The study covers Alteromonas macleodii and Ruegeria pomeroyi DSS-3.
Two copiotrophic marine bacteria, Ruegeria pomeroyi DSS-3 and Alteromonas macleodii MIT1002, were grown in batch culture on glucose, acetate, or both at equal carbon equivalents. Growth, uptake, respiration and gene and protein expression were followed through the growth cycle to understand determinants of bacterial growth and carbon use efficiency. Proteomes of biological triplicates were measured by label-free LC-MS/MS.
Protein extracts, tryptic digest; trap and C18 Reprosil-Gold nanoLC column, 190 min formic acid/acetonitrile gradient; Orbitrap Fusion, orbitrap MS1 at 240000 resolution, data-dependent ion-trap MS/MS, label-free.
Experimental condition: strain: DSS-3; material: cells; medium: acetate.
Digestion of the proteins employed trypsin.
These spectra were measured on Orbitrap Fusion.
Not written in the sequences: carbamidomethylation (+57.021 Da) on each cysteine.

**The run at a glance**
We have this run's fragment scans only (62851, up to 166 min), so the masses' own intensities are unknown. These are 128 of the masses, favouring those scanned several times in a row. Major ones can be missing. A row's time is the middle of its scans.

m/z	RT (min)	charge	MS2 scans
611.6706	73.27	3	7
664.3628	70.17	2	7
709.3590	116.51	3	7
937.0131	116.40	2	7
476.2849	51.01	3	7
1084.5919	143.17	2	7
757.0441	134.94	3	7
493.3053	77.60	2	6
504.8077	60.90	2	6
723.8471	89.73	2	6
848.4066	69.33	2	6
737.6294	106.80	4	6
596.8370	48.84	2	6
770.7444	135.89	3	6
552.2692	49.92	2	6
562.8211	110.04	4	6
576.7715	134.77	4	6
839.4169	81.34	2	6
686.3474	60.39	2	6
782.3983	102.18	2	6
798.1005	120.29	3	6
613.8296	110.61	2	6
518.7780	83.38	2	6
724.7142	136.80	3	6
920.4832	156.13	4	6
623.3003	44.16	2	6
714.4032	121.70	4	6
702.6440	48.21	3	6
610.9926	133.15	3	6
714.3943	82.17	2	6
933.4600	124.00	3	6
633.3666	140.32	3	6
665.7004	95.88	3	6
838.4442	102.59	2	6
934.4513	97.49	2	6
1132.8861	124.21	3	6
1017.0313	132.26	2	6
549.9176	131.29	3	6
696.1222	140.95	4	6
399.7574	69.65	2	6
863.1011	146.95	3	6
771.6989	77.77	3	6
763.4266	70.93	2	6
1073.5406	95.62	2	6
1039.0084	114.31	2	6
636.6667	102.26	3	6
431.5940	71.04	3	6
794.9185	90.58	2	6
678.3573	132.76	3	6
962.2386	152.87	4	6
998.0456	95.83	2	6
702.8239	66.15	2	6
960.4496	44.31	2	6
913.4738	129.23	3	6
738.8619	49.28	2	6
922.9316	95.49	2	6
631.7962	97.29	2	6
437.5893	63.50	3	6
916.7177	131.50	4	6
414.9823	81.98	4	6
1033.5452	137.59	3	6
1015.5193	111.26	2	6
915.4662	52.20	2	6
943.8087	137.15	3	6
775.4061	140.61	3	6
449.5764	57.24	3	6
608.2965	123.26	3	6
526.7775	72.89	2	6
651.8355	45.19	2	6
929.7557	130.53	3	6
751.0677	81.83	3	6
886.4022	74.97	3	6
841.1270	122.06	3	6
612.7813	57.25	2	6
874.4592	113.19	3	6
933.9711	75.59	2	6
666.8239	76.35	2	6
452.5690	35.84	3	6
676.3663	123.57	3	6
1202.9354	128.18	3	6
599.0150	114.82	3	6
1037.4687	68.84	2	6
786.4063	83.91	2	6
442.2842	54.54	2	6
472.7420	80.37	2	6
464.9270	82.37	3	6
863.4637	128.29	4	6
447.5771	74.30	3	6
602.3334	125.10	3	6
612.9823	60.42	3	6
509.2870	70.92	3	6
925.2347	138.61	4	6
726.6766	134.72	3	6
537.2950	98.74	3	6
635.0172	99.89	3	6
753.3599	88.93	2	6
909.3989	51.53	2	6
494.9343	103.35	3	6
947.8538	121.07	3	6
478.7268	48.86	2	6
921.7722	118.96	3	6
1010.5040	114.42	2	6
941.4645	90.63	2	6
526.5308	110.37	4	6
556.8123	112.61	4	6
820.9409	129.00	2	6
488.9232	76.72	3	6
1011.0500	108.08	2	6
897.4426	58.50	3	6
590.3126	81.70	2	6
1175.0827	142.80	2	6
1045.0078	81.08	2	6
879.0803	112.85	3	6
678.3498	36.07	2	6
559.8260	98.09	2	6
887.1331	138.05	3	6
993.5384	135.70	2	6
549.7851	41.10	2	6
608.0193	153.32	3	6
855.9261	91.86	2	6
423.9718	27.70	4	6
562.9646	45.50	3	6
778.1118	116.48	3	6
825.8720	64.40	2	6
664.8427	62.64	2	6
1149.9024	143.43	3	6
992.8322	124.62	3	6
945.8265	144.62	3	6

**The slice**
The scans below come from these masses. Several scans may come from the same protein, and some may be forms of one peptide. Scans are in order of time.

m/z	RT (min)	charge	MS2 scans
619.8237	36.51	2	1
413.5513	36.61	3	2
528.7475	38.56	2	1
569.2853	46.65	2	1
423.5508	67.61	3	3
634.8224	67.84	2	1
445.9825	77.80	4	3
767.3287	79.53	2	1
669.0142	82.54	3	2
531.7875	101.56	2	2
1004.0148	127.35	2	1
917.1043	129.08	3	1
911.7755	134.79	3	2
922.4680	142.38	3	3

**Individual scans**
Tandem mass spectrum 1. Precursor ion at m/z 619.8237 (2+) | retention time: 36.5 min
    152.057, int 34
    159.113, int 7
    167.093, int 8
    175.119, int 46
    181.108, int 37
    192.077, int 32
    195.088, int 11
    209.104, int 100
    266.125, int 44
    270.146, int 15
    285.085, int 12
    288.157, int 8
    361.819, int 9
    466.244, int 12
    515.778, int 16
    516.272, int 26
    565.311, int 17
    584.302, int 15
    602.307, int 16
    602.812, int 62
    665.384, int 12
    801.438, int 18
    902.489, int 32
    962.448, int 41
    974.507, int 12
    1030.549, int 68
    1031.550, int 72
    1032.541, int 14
Match: AHGATHVINYR (prob. 99%)
Marked peaks: 209.104 is b2 | 1031.550 is y9 M+1 | 1030.549 is y9 | 175.119 is y1 | 266.125 is b3 | 181.108 is a2 | 902.489 is y7 | 801.438 is y6 | 565.311 is y4 | 515.778 is y9++ | 584.302 is y10++ | 195.088 is int. HG | 167.093 is int. HG-CO

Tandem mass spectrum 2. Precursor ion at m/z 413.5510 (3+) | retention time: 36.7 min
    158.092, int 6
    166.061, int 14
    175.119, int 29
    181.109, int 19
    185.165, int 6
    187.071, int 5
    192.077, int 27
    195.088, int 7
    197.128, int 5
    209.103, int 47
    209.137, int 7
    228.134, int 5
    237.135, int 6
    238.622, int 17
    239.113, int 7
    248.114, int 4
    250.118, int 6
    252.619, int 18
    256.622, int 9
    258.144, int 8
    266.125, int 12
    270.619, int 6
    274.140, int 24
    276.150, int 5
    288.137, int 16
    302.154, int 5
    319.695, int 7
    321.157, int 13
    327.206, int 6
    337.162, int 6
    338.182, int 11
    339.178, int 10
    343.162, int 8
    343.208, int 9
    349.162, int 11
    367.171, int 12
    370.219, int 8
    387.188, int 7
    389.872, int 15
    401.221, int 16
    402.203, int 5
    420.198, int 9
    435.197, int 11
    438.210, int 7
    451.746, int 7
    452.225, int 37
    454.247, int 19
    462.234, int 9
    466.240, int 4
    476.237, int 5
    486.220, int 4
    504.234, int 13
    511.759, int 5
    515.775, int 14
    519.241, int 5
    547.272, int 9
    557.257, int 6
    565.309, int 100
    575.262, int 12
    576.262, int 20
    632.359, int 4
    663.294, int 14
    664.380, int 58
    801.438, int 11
Same neutral mass as scan 1, in a different charge state and at about the same time. The peaks in common include that scan's b2, b3, y1, y4, y6 and y9++.
Match: AHGATHVINYR (prob. 99%)
Marked peaks: 565.309 is y4 | 664.380 is y5 | 209.103 is b2 | 452.225 is y3 | 175.119 is y1 | 181.109 is a2 | 288.137 is b6++ | 401.221 is y6++ | 389.872 is y10+++ | 515.775 is y9++ | 321.157 is y2-NH3 | 266.125 is b3 | 367.171 is int. HGAT | 435.197 is y3-NH3 | 338.182 is y2 | 801.438 is y6 | 420.198 is b5-H2O | 195.088 is int. HG | 451.746 is y7++ | 438.210 is b5 | 239.113 is int. TH | 158.092 is y1-NH3 | 557.257 is b6-H2O | 337.162 is b4 | 237.135 is int. HV | 228.134 is int. IN | 248.114 is b3-H2O

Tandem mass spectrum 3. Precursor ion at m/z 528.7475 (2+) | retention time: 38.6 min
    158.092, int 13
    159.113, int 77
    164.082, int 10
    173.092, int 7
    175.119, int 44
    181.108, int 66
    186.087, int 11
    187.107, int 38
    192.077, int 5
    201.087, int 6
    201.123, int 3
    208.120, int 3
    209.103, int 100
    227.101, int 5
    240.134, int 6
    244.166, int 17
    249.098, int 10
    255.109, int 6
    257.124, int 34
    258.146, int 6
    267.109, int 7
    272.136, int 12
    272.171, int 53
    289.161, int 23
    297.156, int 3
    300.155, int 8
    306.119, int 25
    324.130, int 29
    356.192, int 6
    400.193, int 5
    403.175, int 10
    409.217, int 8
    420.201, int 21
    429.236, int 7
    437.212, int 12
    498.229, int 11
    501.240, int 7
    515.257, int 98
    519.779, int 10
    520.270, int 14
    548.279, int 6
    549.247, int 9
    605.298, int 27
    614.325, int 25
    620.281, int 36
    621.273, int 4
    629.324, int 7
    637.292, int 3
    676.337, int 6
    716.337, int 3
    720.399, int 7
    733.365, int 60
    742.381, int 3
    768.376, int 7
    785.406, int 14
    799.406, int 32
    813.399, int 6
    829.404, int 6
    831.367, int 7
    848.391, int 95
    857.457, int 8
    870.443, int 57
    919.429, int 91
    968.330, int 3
Match: HADIAEMNR (prob. 99%)
Marked peaks: 209.103 is b2 | 848.391 is y7 | 919.429 is y8 | 181.108 is a2 | 733.365 is y6 | 175.119 is y1 | 620.281 is y5 | 324.130 is b3 | 306.119 is b3-H2O | 289.161 is y2 | 420.201 is y3 | 158.092 is y1-NH3 | 272.136 is y2-NH3 | 437.212 is b4 | 403.175 is y3-NH3 | 549.247 is y4 | 409.217 is a4 | 300.155 is int. ADI | 173.092 is int. AE-CO | 831.367 is y7-NH3 | 201.087 is int. AE | 637.292 is b6 | 716.337 is y6-NH3
Likely interfering peptide: SVAGQVPEGGR/2 at m/z 528.77, with 187.107 is b2 | 258.146 is b3 | 515.257 is y5 | 614.325 is y6 | 742.381 is y7 | 799.406 is y8 | 870.443 is y9

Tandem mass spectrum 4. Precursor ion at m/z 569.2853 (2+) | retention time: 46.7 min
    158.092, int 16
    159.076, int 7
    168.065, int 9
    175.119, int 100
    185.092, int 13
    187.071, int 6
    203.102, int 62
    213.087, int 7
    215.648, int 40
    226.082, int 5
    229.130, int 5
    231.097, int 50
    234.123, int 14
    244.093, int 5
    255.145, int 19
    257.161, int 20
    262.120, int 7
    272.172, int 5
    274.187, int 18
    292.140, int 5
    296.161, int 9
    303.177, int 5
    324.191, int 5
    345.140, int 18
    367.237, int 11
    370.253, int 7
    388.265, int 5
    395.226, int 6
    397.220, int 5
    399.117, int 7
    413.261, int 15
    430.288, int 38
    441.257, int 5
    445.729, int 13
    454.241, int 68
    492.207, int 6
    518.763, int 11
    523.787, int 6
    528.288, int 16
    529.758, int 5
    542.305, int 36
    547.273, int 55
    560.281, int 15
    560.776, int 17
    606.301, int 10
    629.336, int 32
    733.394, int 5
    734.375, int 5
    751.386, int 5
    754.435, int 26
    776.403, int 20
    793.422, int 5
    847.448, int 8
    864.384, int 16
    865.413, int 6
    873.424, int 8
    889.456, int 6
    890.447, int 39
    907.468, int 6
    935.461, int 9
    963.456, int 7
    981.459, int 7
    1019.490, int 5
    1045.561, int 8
Match: TENFTDRVR (prob. 99%)
Marked peaks: 175.119 is y1 | 454.241 is y7++ | 203.102 is a2 | 231.097 is b2 | 890.447 is y7-NH3 | 430.288 is y3 | 629.336 is y5-NH3 | 257.161 is y2-NH3 | 776.403 is y6-NH3 | 274.187 is y2 | 345.140 is b3 | 560.776 is parent-NH3++ | 864.384 is b7 | 528.288 is y4-NH3 | 158.092 is y1-NH3 | 560.281 is parent-H2O++ | 413.261 is y3-NH3 | 234.123 is int. NF-CO | 445.729 is y7-NH3++ | 518.763 is y8++ | 935.461 is a8 | 963.456 is b8 | 213.087 is b2-H2O | 262.120 is int. NF | 889.456 is y7-H2O | 492.207 is b4 | 907.468 is y7 | 226.082 is int. EN-H2O | 244.093 is int. EN | 397.220 is y6++ | 1019.490 is y8-NH3

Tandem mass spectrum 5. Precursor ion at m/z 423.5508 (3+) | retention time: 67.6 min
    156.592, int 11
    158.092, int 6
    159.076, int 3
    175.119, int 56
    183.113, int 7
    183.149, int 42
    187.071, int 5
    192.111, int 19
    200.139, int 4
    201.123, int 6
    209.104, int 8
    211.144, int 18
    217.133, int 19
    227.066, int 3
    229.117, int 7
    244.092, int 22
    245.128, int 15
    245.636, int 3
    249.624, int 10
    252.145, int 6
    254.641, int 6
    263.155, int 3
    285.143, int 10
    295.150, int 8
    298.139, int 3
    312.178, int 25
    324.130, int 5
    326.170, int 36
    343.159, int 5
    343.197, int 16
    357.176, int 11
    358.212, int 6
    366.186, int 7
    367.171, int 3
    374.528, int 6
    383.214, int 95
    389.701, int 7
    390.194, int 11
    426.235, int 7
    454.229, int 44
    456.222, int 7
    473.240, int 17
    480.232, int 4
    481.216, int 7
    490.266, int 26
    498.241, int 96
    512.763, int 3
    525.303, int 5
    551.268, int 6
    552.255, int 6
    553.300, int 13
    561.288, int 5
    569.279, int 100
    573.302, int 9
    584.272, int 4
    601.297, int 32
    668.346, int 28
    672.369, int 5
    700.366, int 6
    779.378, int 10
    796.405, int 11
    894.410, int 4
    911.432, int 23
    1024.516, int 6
Match: FPLDQVADAHR (prob. 99%)
Marked peaks: 569.279 is y5 | 498.241 is y4 | 383.214 is y3 | 175.119 is y1 | 454.229 is int. PLDQ | 183.149 is int. PL-CO | 326.170 is int. PLD | 601.297 is b5 | 668.346 is y6 | 312.178 is y2 | 911.432 is y8 | 244.092 is int. DQ | 217.133 is a2 | 192.111 is y3++ | 211.144 is int. PL | 473.240 is b4 | 245.128 is b2 | 553.300 is int. PLDQV | 357.176 is int. LDQ | 796.405 is y7 | 390.194 is y7-NH3++ | 156.592 is y2++ | 779.378 is y7-NH3 | 285.143 is y5++ | 249.624 is y4++ | 573.302 is a5 | 209.104 is int. AH | 295.150 is y2-NH3 | 229.117 is int. LD | 456.222 is y8++ | 389.701 is y7-H2O++ | 366.186 is y3-NH3 | 481.216 is y4-NH3 | 1024.516 is y9 | 700.366 is b6 | 374.528 is y10+++ | 158.092 is y1-NH3 | 358.212 is b3 | 552.255 is y5-NH3 | 201.123 is int. LD-CO | 551.268 is y5-H2O | 324.130 is int. DAH | 187.071 is int. AD | 672.369 is a6 | 561.288 is y10++ | 343.159 is int. DQV | 480.232 is y4-H2O | 584.272 is b5-NH3 | 894.410 is y8-NH3 | 159.076 is int. AD-CO | 512.763 is y9++

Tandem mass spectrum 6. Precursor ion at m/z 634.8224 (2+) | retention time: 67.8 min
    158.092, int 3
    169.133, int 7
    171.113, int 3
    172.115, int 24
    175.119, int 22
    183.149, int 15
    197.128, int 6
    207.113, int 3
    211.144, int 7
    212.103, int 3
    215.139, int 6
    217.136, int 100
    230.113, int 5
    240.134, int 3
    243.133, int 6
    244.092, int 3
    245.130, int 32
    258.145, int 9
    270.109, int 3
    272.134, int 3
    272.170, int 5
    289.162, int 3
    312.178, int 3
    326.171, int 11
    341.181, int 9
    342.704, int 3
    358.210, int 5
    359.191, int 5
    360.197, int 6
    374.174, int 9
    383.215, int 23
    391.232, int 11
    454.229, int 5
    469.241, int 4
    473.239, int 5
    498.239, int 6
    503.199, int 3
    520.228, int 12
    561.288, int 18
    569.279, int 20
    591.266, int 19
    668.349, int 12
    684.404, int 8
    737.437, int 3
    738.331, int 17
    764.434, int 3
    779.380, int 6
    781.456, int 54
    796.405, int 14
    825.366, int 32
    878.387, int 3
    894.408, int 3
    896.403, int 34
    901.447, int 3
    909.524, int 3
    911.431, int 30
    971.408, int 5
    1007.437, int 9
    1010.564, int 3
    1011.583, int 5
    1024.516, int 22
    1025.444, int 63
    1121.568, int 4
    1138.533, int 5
The same neutral mass as scan 5, in a different charge state and at about the same time. Shared peaks include scan 5's y3, y4, y5, y6, y7, y8, y9 and y10++.
Match: FPLDQVADAHR (prob. 99%)
Marked peaks: 217.136 is a2 | 245.130 is b2 | 911.431 is y8 | 383.215 is y3 | 1024.516 is y9 | 175.119 is y1 | 569.279 is y5 | 561.288 is y10++ | 183.149 is int. PL-CO | 796.405 is y7 | 668.349 is y6 | 326.171 is int. PLD | 211.144 is int. PL | 498.239 is y4 | 779.380 is y7-NH3 | 358.210 is b3 | 454.229 is int. PLDQ | 473.239 is b4 | 1121.568 is y10 | 171.113 is int. VA | 158.092 is y1-NH3 | 244.092 is int. DQ | 894.408 is y8-NH3 | 312.178 is y2
Likely interfering peptide: MIEASFACANR/2 at m/z 635.29, with 289.162 is y2 | 360.197 is y3 | 374.174 is b3 | 520.228 is y4 | 591.266 is y5 | 738.331 is y6 | 825.366 is y7 | 896.403 is y8 | 1025.444 is y9 | 1138.533 is y10

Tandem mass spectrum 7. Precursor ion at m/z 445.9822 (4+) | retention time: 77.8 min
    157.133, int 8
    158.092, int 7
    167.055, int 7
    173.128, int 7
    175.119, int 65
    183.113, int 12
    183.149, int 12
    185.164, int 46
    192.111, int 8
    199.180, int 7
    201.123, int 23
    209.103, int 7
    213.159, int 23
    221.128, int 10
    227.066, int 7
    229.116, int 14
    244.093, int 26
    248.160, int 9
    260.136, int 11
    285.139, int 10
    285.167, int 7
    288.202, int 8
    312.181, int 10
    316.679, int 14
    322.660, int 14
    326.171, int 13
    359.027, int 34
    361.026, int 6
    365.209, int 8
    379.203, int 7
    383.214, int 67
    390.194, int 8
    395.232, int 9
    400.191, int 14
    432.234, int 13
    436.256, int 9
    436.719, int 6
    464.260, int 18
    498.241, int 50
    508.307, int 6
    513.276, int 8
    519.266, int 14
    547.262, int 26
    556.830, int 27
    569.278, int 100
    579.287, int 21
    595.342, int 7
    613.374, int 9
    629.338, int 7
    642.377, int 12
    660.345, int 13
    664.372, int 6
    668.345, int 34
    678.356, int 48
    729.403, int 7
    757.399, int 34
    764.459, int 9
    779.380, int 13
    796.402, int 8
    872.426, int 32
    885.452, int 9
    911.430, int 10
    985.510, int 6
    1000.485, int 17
Compared with scan 5, this peptide measures about 512.27 Da heavier. Shared peaks include that scan's y3, y3++, y4, y5, y5++, y6, y7 and y8. Moved by the same mass: scan 5's b2 to 757.399 (b6 here), b4 to 985.510 (b8 here).
Match: IDQRFPLDQVADAHR (prob. 99%)
Marked peaks: 569.278 is y5 | 383.214 is y3 | 175.119 is y1 | 498.241 is y4 | 757.399 is b6 | 668.345 is y6 | 244.093 is int. DQ | 547.262 is int. DQRF | 201.123 is a2 | 400.191 is int. DQR | 229.116 is b2 | 326.171 is int. PLD | 779.380 is y7-NH3 | 432.234 is int. QRF | 660.345 is b5 | 911.430 is y8 | 312.181 is y2 | 285.139 is y5++ | 513.276 is b4 | 390.194 is y7-NH3++ | 192.111 is y3++ | 796.402 is y7 | 379.203 is b6++ | 209.103 is int. AH | 285.167 is int. QR | 729.403 is a6 | 158.092 is y1-NH3 | 985.510 is b8

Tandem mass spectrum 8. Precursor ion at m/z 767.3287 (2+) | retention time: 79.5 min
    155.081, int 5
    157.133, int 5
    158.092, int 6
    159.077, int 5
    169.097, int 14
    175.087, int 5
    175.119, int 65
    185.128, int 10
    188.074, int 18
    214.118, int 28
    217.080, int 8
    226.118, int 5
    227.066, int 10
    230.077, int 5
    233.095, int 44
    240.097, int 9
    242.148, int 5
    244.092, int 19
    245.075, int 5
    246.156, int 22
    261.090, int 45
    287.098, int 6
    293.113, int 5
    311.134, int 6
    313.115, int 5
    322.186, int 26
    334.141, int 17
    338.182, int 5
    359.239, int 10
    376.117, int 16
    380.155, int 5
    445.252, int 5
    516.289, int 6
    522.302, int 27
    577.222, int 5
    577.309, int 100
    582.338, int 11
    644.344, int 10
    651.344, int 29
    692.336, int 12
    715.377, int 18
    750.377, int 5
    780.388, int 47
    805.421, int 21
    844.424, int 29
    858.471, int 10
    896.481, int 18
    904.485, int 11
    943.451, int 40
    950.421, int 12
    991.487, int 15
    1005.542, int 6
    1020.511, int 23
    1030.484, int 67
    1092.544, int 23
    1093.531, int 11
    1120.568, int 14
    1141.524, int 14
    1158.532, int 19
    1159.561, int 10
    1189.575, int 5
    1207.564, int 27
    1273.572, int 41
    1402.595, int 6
Match: MEDQSYEEYLAR (prob. 99%)
Marked peaks: 1030.484 is y8 | 175.119 is y1 | 780.388 is y6 | 261.090 is b2 | 233.095 is a2 | 1273.572 is y10 | 943.451 is y7 | 651.344 is y5 | 522.302 is y4 | 246.156 is y2 | 1158.532 is y9 | 244.092 is int. DQ | 376.117 is b3 | 1141.524 is y9-NH3 | 227.066 is int. ED-H2O | 359.239 is y3 | 185.128 is int. LA | 217.080 is int. ED-CO | 158.092 is y1-NH3 | 157.133 is int. LA-CO | 293.113 is int. YE | 245.075 is int. ED

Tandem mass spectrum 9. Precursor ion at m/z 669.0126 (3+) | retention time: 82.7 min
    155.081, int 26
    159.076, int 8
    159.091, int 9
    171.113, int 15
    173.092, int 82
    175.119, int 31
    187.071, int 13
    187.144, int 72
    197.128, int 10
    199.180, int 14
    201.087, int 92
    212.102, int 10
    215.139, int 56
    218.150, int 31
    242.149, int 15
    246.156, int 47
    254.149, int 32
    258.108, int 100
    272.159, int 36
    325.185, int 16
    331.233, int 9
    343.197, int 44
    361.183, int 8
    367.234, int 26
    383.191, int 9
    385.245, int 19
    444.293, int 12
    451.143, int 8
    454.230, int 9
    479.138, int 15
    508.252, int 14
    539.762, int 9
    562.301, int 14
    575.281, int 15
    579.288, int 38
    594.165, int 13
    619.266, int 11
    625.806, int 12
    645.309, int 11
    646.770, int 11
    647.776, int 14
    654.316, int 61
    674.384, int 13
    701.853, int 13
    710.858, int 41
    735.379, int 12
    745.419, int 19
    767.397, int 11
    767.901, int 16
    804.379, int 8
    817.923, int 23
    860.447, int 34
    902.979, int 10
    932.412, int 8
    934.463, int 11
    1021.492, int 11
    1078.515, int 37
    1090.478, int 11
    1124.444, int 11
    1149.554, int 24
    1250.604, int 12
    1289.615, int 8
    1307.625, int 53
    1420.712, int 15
Match: AEGITLIGTAGSDEKCALAK (prob. 99%)
Marked peaks: 258.108 is b3 | 201.087 is b2 | 173.092 is a2 | 187.144 is int. IT-CO | 654.316 is y13++ | 215.139 is int. IT | 1307.625 is y13 | 343.197 is int. IGTA | 710.858 is y14++ | 1078.515 is y10 | 272.159 is int. GIT | 254.149 is int. GIT-H2O | 218.150 is y2 | 1149.554 is y11 | 817.923 is y16++ | 385.245 is y4-NH3 | 767.901 is y15++ M+1 | 171.113 is int. GI | 575.281 is y11++ | 1420.712 is y14 | 562.301 is y5 | 701.853 is y14-H2O++ | 187.071 is int. EG | 1250.604 is y12 | 625.806 is y12++ | 934.463 is y8 | 767.397 is y15++ | 645.309 is y13-H2O++ | 1021.492 is y9 | 902.979 is y18++ | 197.128 is int. IT-H2O | 539.762 is y10++ | 331.233 is y3 | 454.230 is b5-H2O | 159.076 is int. GT | 1289.615 is y13-H2O

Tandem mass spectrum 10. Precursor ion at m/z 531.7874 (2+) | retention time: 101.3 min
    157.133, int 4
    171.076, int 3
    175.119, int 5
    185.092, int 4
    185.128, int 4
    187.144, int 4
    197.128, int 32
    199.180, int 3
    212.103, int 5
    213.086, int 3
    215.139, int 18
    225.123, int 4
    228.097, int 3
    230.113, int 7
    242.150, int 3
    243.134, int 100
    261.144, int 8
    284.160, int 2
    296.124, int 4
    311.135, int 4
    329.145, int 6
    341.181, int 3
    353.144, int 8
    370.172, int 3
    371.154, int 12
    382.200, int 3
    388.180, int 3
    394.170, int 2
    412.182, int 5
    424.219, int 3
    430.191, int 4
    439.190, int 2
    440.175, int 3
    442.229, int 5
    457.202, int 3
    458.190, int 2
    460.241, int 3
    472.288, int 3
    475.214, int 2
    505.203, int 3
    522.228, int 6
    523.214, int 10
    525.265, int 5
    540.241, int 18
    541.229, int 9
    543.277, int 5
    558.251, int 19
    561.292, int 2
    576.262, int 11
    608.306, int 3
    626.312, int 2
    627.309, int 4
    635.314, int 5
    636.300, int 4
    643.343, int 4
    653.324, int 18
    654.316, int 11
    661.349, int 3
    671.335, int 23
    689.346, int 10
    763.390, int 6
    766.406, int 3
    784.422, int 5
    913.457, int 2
Match: QTTGSTILEL (prob. 99%)
Marked peaks: 243.134 is y2-H2O | 197.128 is int. TI-H2O | 671.335 is b7-H2O | 558.251 is b6-H2O | 215.139 is int. TI | 371.154 is b4-NH3 | 576.262 is b6 | 689.346 is b7 | 261.144 is y2 | 230.113 is b2 | 212.103 is b2-H2O | 784.422 is b8-H2O | 187.144 is int. TI-CO | 457.202 is b5-H2O | 370.172 is b4-H2O | 213.086 is b2-NH3 | 661.349 is a7 | 388.180 is b4 | 458.190 is b5-NH3 | 913.457 is b9-H2O | 475.214 is b5

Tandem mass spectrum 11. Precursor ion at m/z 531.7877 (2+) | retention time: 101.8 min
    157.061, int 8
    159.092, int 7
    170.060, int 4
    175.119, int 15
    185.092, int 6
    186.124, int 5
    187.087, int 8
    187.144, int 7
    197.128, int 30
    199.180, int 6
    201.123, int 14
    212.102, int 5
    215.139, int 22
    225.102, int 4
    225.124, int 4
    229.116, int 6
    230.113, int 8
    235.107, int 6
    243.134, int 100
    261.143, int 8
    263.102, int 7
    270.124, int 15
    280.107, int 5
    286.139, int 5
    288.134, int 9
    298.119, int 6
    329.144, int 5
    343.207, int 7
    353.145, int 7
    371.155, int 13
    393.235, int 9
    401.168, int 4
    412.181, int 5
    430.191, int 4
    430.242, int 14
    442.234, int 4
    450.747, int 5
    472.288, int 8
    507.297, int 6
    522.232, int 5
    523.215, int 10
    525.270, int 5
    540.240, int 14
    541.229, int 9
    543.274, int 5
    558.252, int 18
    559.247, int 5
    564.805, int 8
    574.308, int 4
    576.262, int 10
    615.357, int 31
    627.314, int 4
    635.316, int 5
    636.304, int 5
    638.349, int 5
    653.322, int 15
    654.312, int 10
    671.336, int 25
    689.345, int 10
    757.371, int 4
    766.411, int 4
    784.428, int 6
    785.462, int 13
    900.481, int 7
The same precursor as scan 10. The peaks in common include scan 10's b2, b6, b7 and y2.
Match: QTTGSTILEL (prob. 90%)
Marked peaks: 243.134 is y2-H2O | 671.336 is b7-H2O | 558.252 is b6-H2O | 371.155 is b4-NH3 | 576.262 is b6 | 689.345 is b7 | 230.113 is b2 | 261.143 is y2 | 784.428 is b8-H2O | 212.102 is b2-H2O

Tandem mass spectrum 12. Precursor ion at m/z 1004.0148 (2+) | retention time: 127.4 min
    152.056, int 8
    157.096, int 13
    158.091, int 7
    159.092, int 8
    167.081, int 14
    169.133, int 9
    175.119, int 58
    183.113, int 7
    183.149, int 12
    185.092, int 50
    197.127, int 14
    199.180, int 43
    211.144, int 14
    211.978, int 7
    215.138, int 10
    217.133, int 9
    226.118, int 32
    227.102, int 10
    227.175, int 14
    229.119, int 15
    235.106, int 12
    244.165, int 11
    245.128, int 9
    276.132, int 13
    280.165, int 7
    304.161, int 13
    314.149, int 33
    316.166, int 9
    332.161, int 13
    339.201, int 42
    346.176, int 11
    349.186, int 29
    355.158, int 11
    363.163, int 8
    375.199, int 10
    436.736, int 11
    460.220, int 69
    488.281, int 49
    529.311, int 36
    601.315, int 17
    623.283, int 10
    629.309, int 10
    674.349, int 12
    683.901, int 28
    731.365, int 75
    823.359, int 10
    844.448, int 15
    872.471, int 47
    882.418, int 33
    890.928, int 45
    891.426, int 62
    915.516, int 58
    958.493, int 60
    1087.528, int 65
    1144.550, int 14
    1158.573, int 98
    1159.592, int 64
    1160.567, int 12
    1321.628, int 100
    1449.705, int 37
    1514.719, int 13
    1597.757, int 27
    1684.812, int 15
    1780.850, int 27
Match: LLPSFQYAENLGADLAER (prob. 99%)
Marked peaks: 1321.628 is y12 | 1158.573 is y11 | 731.365 is y7 | 460.220 is int. PSFQ | 1087.528 is y10 | 891.426 is y16++ M+1 | 958.493 is y9 | 175.119 is y1 | 185.092 is int. PS | 488.281 is y4 | 890.928 is y16++ | 199.180 is a2 | 1449.705 is y13 | 882.418 is y16-NH3++ | 314.149 is int. PSF-H2O | 1780.850 is y16 | 844.448 is y8 | 229.119 is int. DL | 167.081 is int. PS-H2O | 211.144 is int. LP | 227.175 is b2 | 276.132 is int. FQ | 304.161 is y2 | 332.161 is int. PSF | 157.096 is int. PS-CO | 235.106 is int. SF | 183.149 is int. LP-CO | 674.349 is y6 | 623.283 is int. PSFQY | 375.199 is y3 | 363.163 is int. SFQ | 158.091 is y1-NH3

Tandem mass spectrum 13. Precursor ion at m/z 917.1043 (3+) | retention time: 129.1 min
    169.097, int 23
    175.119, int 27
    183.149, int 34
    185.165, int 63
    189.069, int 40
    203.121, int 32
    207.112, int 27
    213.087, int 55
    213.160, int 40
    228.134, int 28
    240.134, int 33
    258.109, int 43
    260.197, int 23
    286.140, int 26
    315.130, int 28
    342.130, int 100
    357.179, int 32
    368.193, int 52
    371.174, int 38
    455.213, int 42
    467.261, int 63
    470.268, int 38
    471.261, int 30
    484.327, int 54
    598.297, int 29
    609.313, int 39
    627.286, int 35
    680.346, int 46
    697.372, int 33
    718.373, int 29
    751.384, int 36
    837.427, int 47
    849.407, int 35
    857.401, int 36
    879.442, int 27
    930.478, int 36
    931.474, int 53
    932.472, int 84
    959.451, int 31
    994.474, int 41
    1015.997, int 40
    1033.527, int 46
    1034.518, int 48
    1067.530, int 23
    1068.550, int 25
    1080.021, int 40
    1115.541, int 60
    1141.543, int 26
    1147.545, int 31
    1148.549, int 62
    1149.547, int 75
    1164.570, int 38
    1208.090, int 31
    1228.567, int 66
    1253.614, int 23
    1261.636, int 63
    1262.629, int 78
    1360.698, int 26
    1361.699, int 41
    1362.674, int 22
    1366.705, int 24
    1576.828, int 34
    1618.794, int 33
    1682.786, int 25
Match: VMPAAQVCPLPDEISFDQAAAMM[+15.9949]LK (prob. 50%); alternatively VMPAAQVCPLPDEISFDQAAAM[+15.9949]MLK (prob. 50%)
Too few site-determining ions to place the modification firmly.
Marked peaks (first sequence): 342.130 is int. PDE | 1228.567 is y11 | 467.261 is int. PAAQV | 368.193 is int. PAAQ | 680.346 is y6 | 455.213 is int. LPDE | 994.474 is y9 | 609.313 is y5 | 371.174 is int. CPL | 1164.570 is b11 | 857.401 is b8 | 751.384 is y7 | 697.372 is b7 | 240.134 is int. PAA | 203.121 is a2 | 1147.545 is b11-NH3 | 598.297 is b6 | 315.130 is int. DQA | 879.442 is y8 | 1141.543 is y10 | 1682.786 is y15 | 1067.530 is b10 | 260.197 is y2

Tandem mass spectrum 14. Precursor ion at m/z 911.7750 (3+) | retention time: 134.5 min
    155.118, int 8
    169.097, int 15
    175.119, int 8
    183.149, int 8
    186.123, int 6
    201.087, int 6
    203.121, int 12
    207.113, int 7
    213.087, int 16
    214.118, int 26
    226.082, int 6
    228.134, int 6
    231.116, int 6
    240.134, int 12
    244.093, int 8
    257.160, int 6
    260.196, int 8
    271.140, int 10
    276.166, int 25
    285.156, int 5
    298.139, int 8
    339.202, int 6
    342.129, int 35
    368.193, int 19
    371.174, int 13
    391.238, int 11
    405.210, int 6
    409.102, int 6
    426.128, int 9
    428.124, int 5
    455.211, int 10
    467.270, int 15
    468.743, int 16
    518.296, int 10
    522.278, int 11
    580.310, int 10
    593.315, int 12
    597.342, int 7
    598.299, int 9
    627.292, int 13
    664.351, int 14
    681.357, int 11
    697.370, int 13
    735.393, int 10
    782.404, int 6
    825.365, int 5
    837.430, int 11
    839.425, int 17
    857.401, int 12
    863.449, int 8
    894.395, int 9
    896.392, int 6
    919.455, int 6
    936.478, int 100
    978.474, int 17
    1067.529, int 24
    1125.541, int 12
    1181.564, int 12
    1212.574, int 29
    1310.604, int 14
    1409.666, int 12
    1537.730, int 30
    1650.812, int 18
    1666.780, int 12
Match: VMPAAQVCPLPDEISFDQAAAMMLK (prob. 99%)
Marked peaks: 342.129 is int. PDE | 1212.574 is y11 | 214.118 is int. AAA | 1067.529 is b10 | 368.193 is int. PAAQ | 978.474 is y9 | 664.351 is y6 | 697.370 is b7 | 627.292 is int. PAAQVC | 371.174 is int. CPL | 857.401 is b8 | 240.134 is int. PAA | 203.121 is a2 | 593.315 is y5 | 1666.780 is y15 | 1125.541 is y10 | 522.278 is y4 | 391.238 is y3 | 735.393 is y7 | 455.211 is int. LPDE | 271.140 is int. AAQ | 598.299 is b6 | 260.196 is y2 | 863.449 is y8 | 231.116 is b2

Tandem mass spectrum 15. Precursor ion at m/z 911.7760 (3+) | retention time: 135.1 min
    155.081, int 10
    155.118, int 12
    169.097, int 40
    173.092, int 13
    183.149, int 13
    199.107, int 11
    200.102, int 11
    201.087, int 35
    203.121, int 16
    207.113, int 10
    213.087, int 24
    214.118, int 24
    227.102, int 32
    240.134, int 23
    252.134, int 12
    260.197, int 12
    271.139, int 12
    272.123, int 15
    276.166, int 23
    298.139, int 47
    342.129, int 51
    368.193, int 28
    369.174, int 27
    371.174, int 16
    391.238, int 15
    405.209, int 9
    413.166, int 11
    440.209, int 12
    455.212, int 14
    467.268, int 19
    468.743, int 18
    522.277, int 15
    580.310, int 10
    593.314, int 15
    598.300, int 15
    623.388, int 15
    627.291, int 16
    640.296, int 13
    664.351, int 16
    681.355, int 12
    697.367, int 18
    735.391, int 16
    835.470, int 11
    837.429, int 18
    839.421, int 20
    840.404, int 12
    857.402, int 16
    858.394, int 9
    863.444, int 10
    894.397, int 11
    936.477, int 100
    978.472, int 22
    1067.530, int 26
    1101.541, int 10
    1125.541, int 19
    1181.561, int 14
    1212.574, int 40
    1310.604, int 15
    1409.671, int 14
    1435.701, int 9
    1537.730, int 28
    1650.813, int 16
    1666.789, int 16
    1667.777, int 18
The same precursor as scan 14. Shared peaks include scan 14's y5, y6, y7, y8, y9, y10, y11 and y15.
Match: VMPAAQVCPLPDEISFDQAAAMMLK (prob. 99%)
Marked peaks: 342.129 is int. PDE | 1212.574 is y11 | 368.193 is y7++ | 1067.530 is b10 | 214.118 is int. AAA | 240.134 is int. PAA | 978.472 is y9 | 1125.541 is y10 | 697.367 is b7 | 735.391 is y7 | 627.291 is int. PAAQVC | 857.402 is b8 | 203.121 is a2 | 664.351 is y6 | 1666.789 is y15 | 371.174 is int. CPL | 522.277 is y4 | 593.314 is y5 | 598.300 is b6 | 391.238 is y3 | 455.212 is int. LPDE | 260.197 is y2 | 271.139 is int. AAQ | 863.444 is y8

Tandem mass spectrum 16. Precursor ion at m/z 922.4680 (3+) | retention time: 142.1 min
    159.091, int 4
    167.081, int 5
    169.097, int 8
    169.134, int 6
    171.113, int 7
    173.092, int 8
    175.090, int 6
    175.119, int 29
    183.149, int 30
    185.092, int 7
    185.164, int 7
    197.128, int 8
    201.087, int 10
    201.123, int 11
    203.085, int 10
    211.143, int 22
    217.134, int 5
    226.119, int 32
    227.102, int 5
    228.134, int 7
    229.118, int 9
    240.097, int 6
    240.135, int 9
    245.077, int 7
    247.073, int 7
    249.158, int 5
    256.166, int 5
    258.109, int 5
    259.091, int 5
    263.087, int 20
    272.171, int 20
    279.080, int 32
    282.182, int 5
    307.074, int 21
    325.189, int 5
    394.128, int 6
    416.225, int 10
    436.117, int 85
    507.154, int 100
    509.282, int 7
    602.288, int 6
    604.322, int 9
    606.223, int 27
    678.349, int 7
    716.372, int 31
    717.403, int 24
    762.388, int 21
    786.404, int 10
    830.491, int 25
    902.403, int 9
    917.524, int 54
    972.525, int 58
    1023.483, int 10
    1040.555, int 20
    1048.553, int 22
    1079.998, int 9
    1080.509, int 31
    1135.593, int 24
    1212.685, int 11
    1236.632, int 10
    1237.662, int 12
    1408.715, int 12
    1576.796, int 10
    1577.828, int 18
Match: no peptide assigned

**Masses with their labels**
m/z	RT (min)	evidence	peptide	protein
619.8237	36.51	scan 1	AHGATHVINYR	Quinone oxidoreductase, putative (Q5LX26)
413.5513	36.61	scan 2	AHGATHVINYR	Quinone oxidoreductase, putative (Q5LX26)
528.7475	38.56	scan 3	HADIAEMNR	Cytochrome P450 family protein (Q5LVD8)
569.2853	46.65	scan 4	TENFTDRVR	Quinone oxidoreductase, putative (Q5LX26)
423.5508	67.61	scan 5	FPLDQVADAHR	Quinone oxidoreductase, putative (Q5LX26)
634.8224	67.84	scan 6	FPLDQVADAHR	Quinone oxidoreductase, putative (Q5LX26)
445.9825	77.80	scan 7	IDQRFPLDQVADAHR	Quinone oxidoreductase, putative (Q5LX26)
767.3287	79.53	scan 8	MEDQSYEEYLAR	Cytochrome P450 family protein (Q5LVD8)
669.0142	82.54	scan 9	AEGITLIGTAGSDEKCALAK	Quinone oxidoreductase, putative (Q5LX26)
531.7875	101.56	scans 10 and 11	QTTGSTILEL	Quinone oxidoreductase, putative (Q5LX26)
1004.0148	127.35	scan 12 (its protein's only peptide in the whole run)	LLPSFQYAENLGADLAER	FAD-dependent oxidoreductase (A0A9Q3WR22) (rests on one peptide)
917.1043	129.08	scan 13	VMPAAQVCPLPDEISFDQAAAMM[+15.9949]LK (site uncertain)	Quinone oxidoreductase, putative (Q5LX26)
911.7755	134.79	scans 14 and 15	VMPAAQVCPLPDEISFDQAAAMMLK	Quinone oxidoreductase, putative (Q5LX26)
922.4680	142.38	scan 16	unlabelled	-

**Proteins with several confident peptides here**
- Scans 1, 2, 4, 5, 6, 7, 9, 10, 11, 13, 14 and 15: 7 peptides of Quinone oxidoreductase, putative (SPO0232, Q5LX26). These scans cover residues 102-126, 165-204, 298-312 and 318-327 of its 327 residues.
- Scans 3 and 8: 2 peptides of Cytochrome P450 family protein (SPO0764, Q5LVD8). These scans cover residues 55-63 and 76-87 of its 419 residues.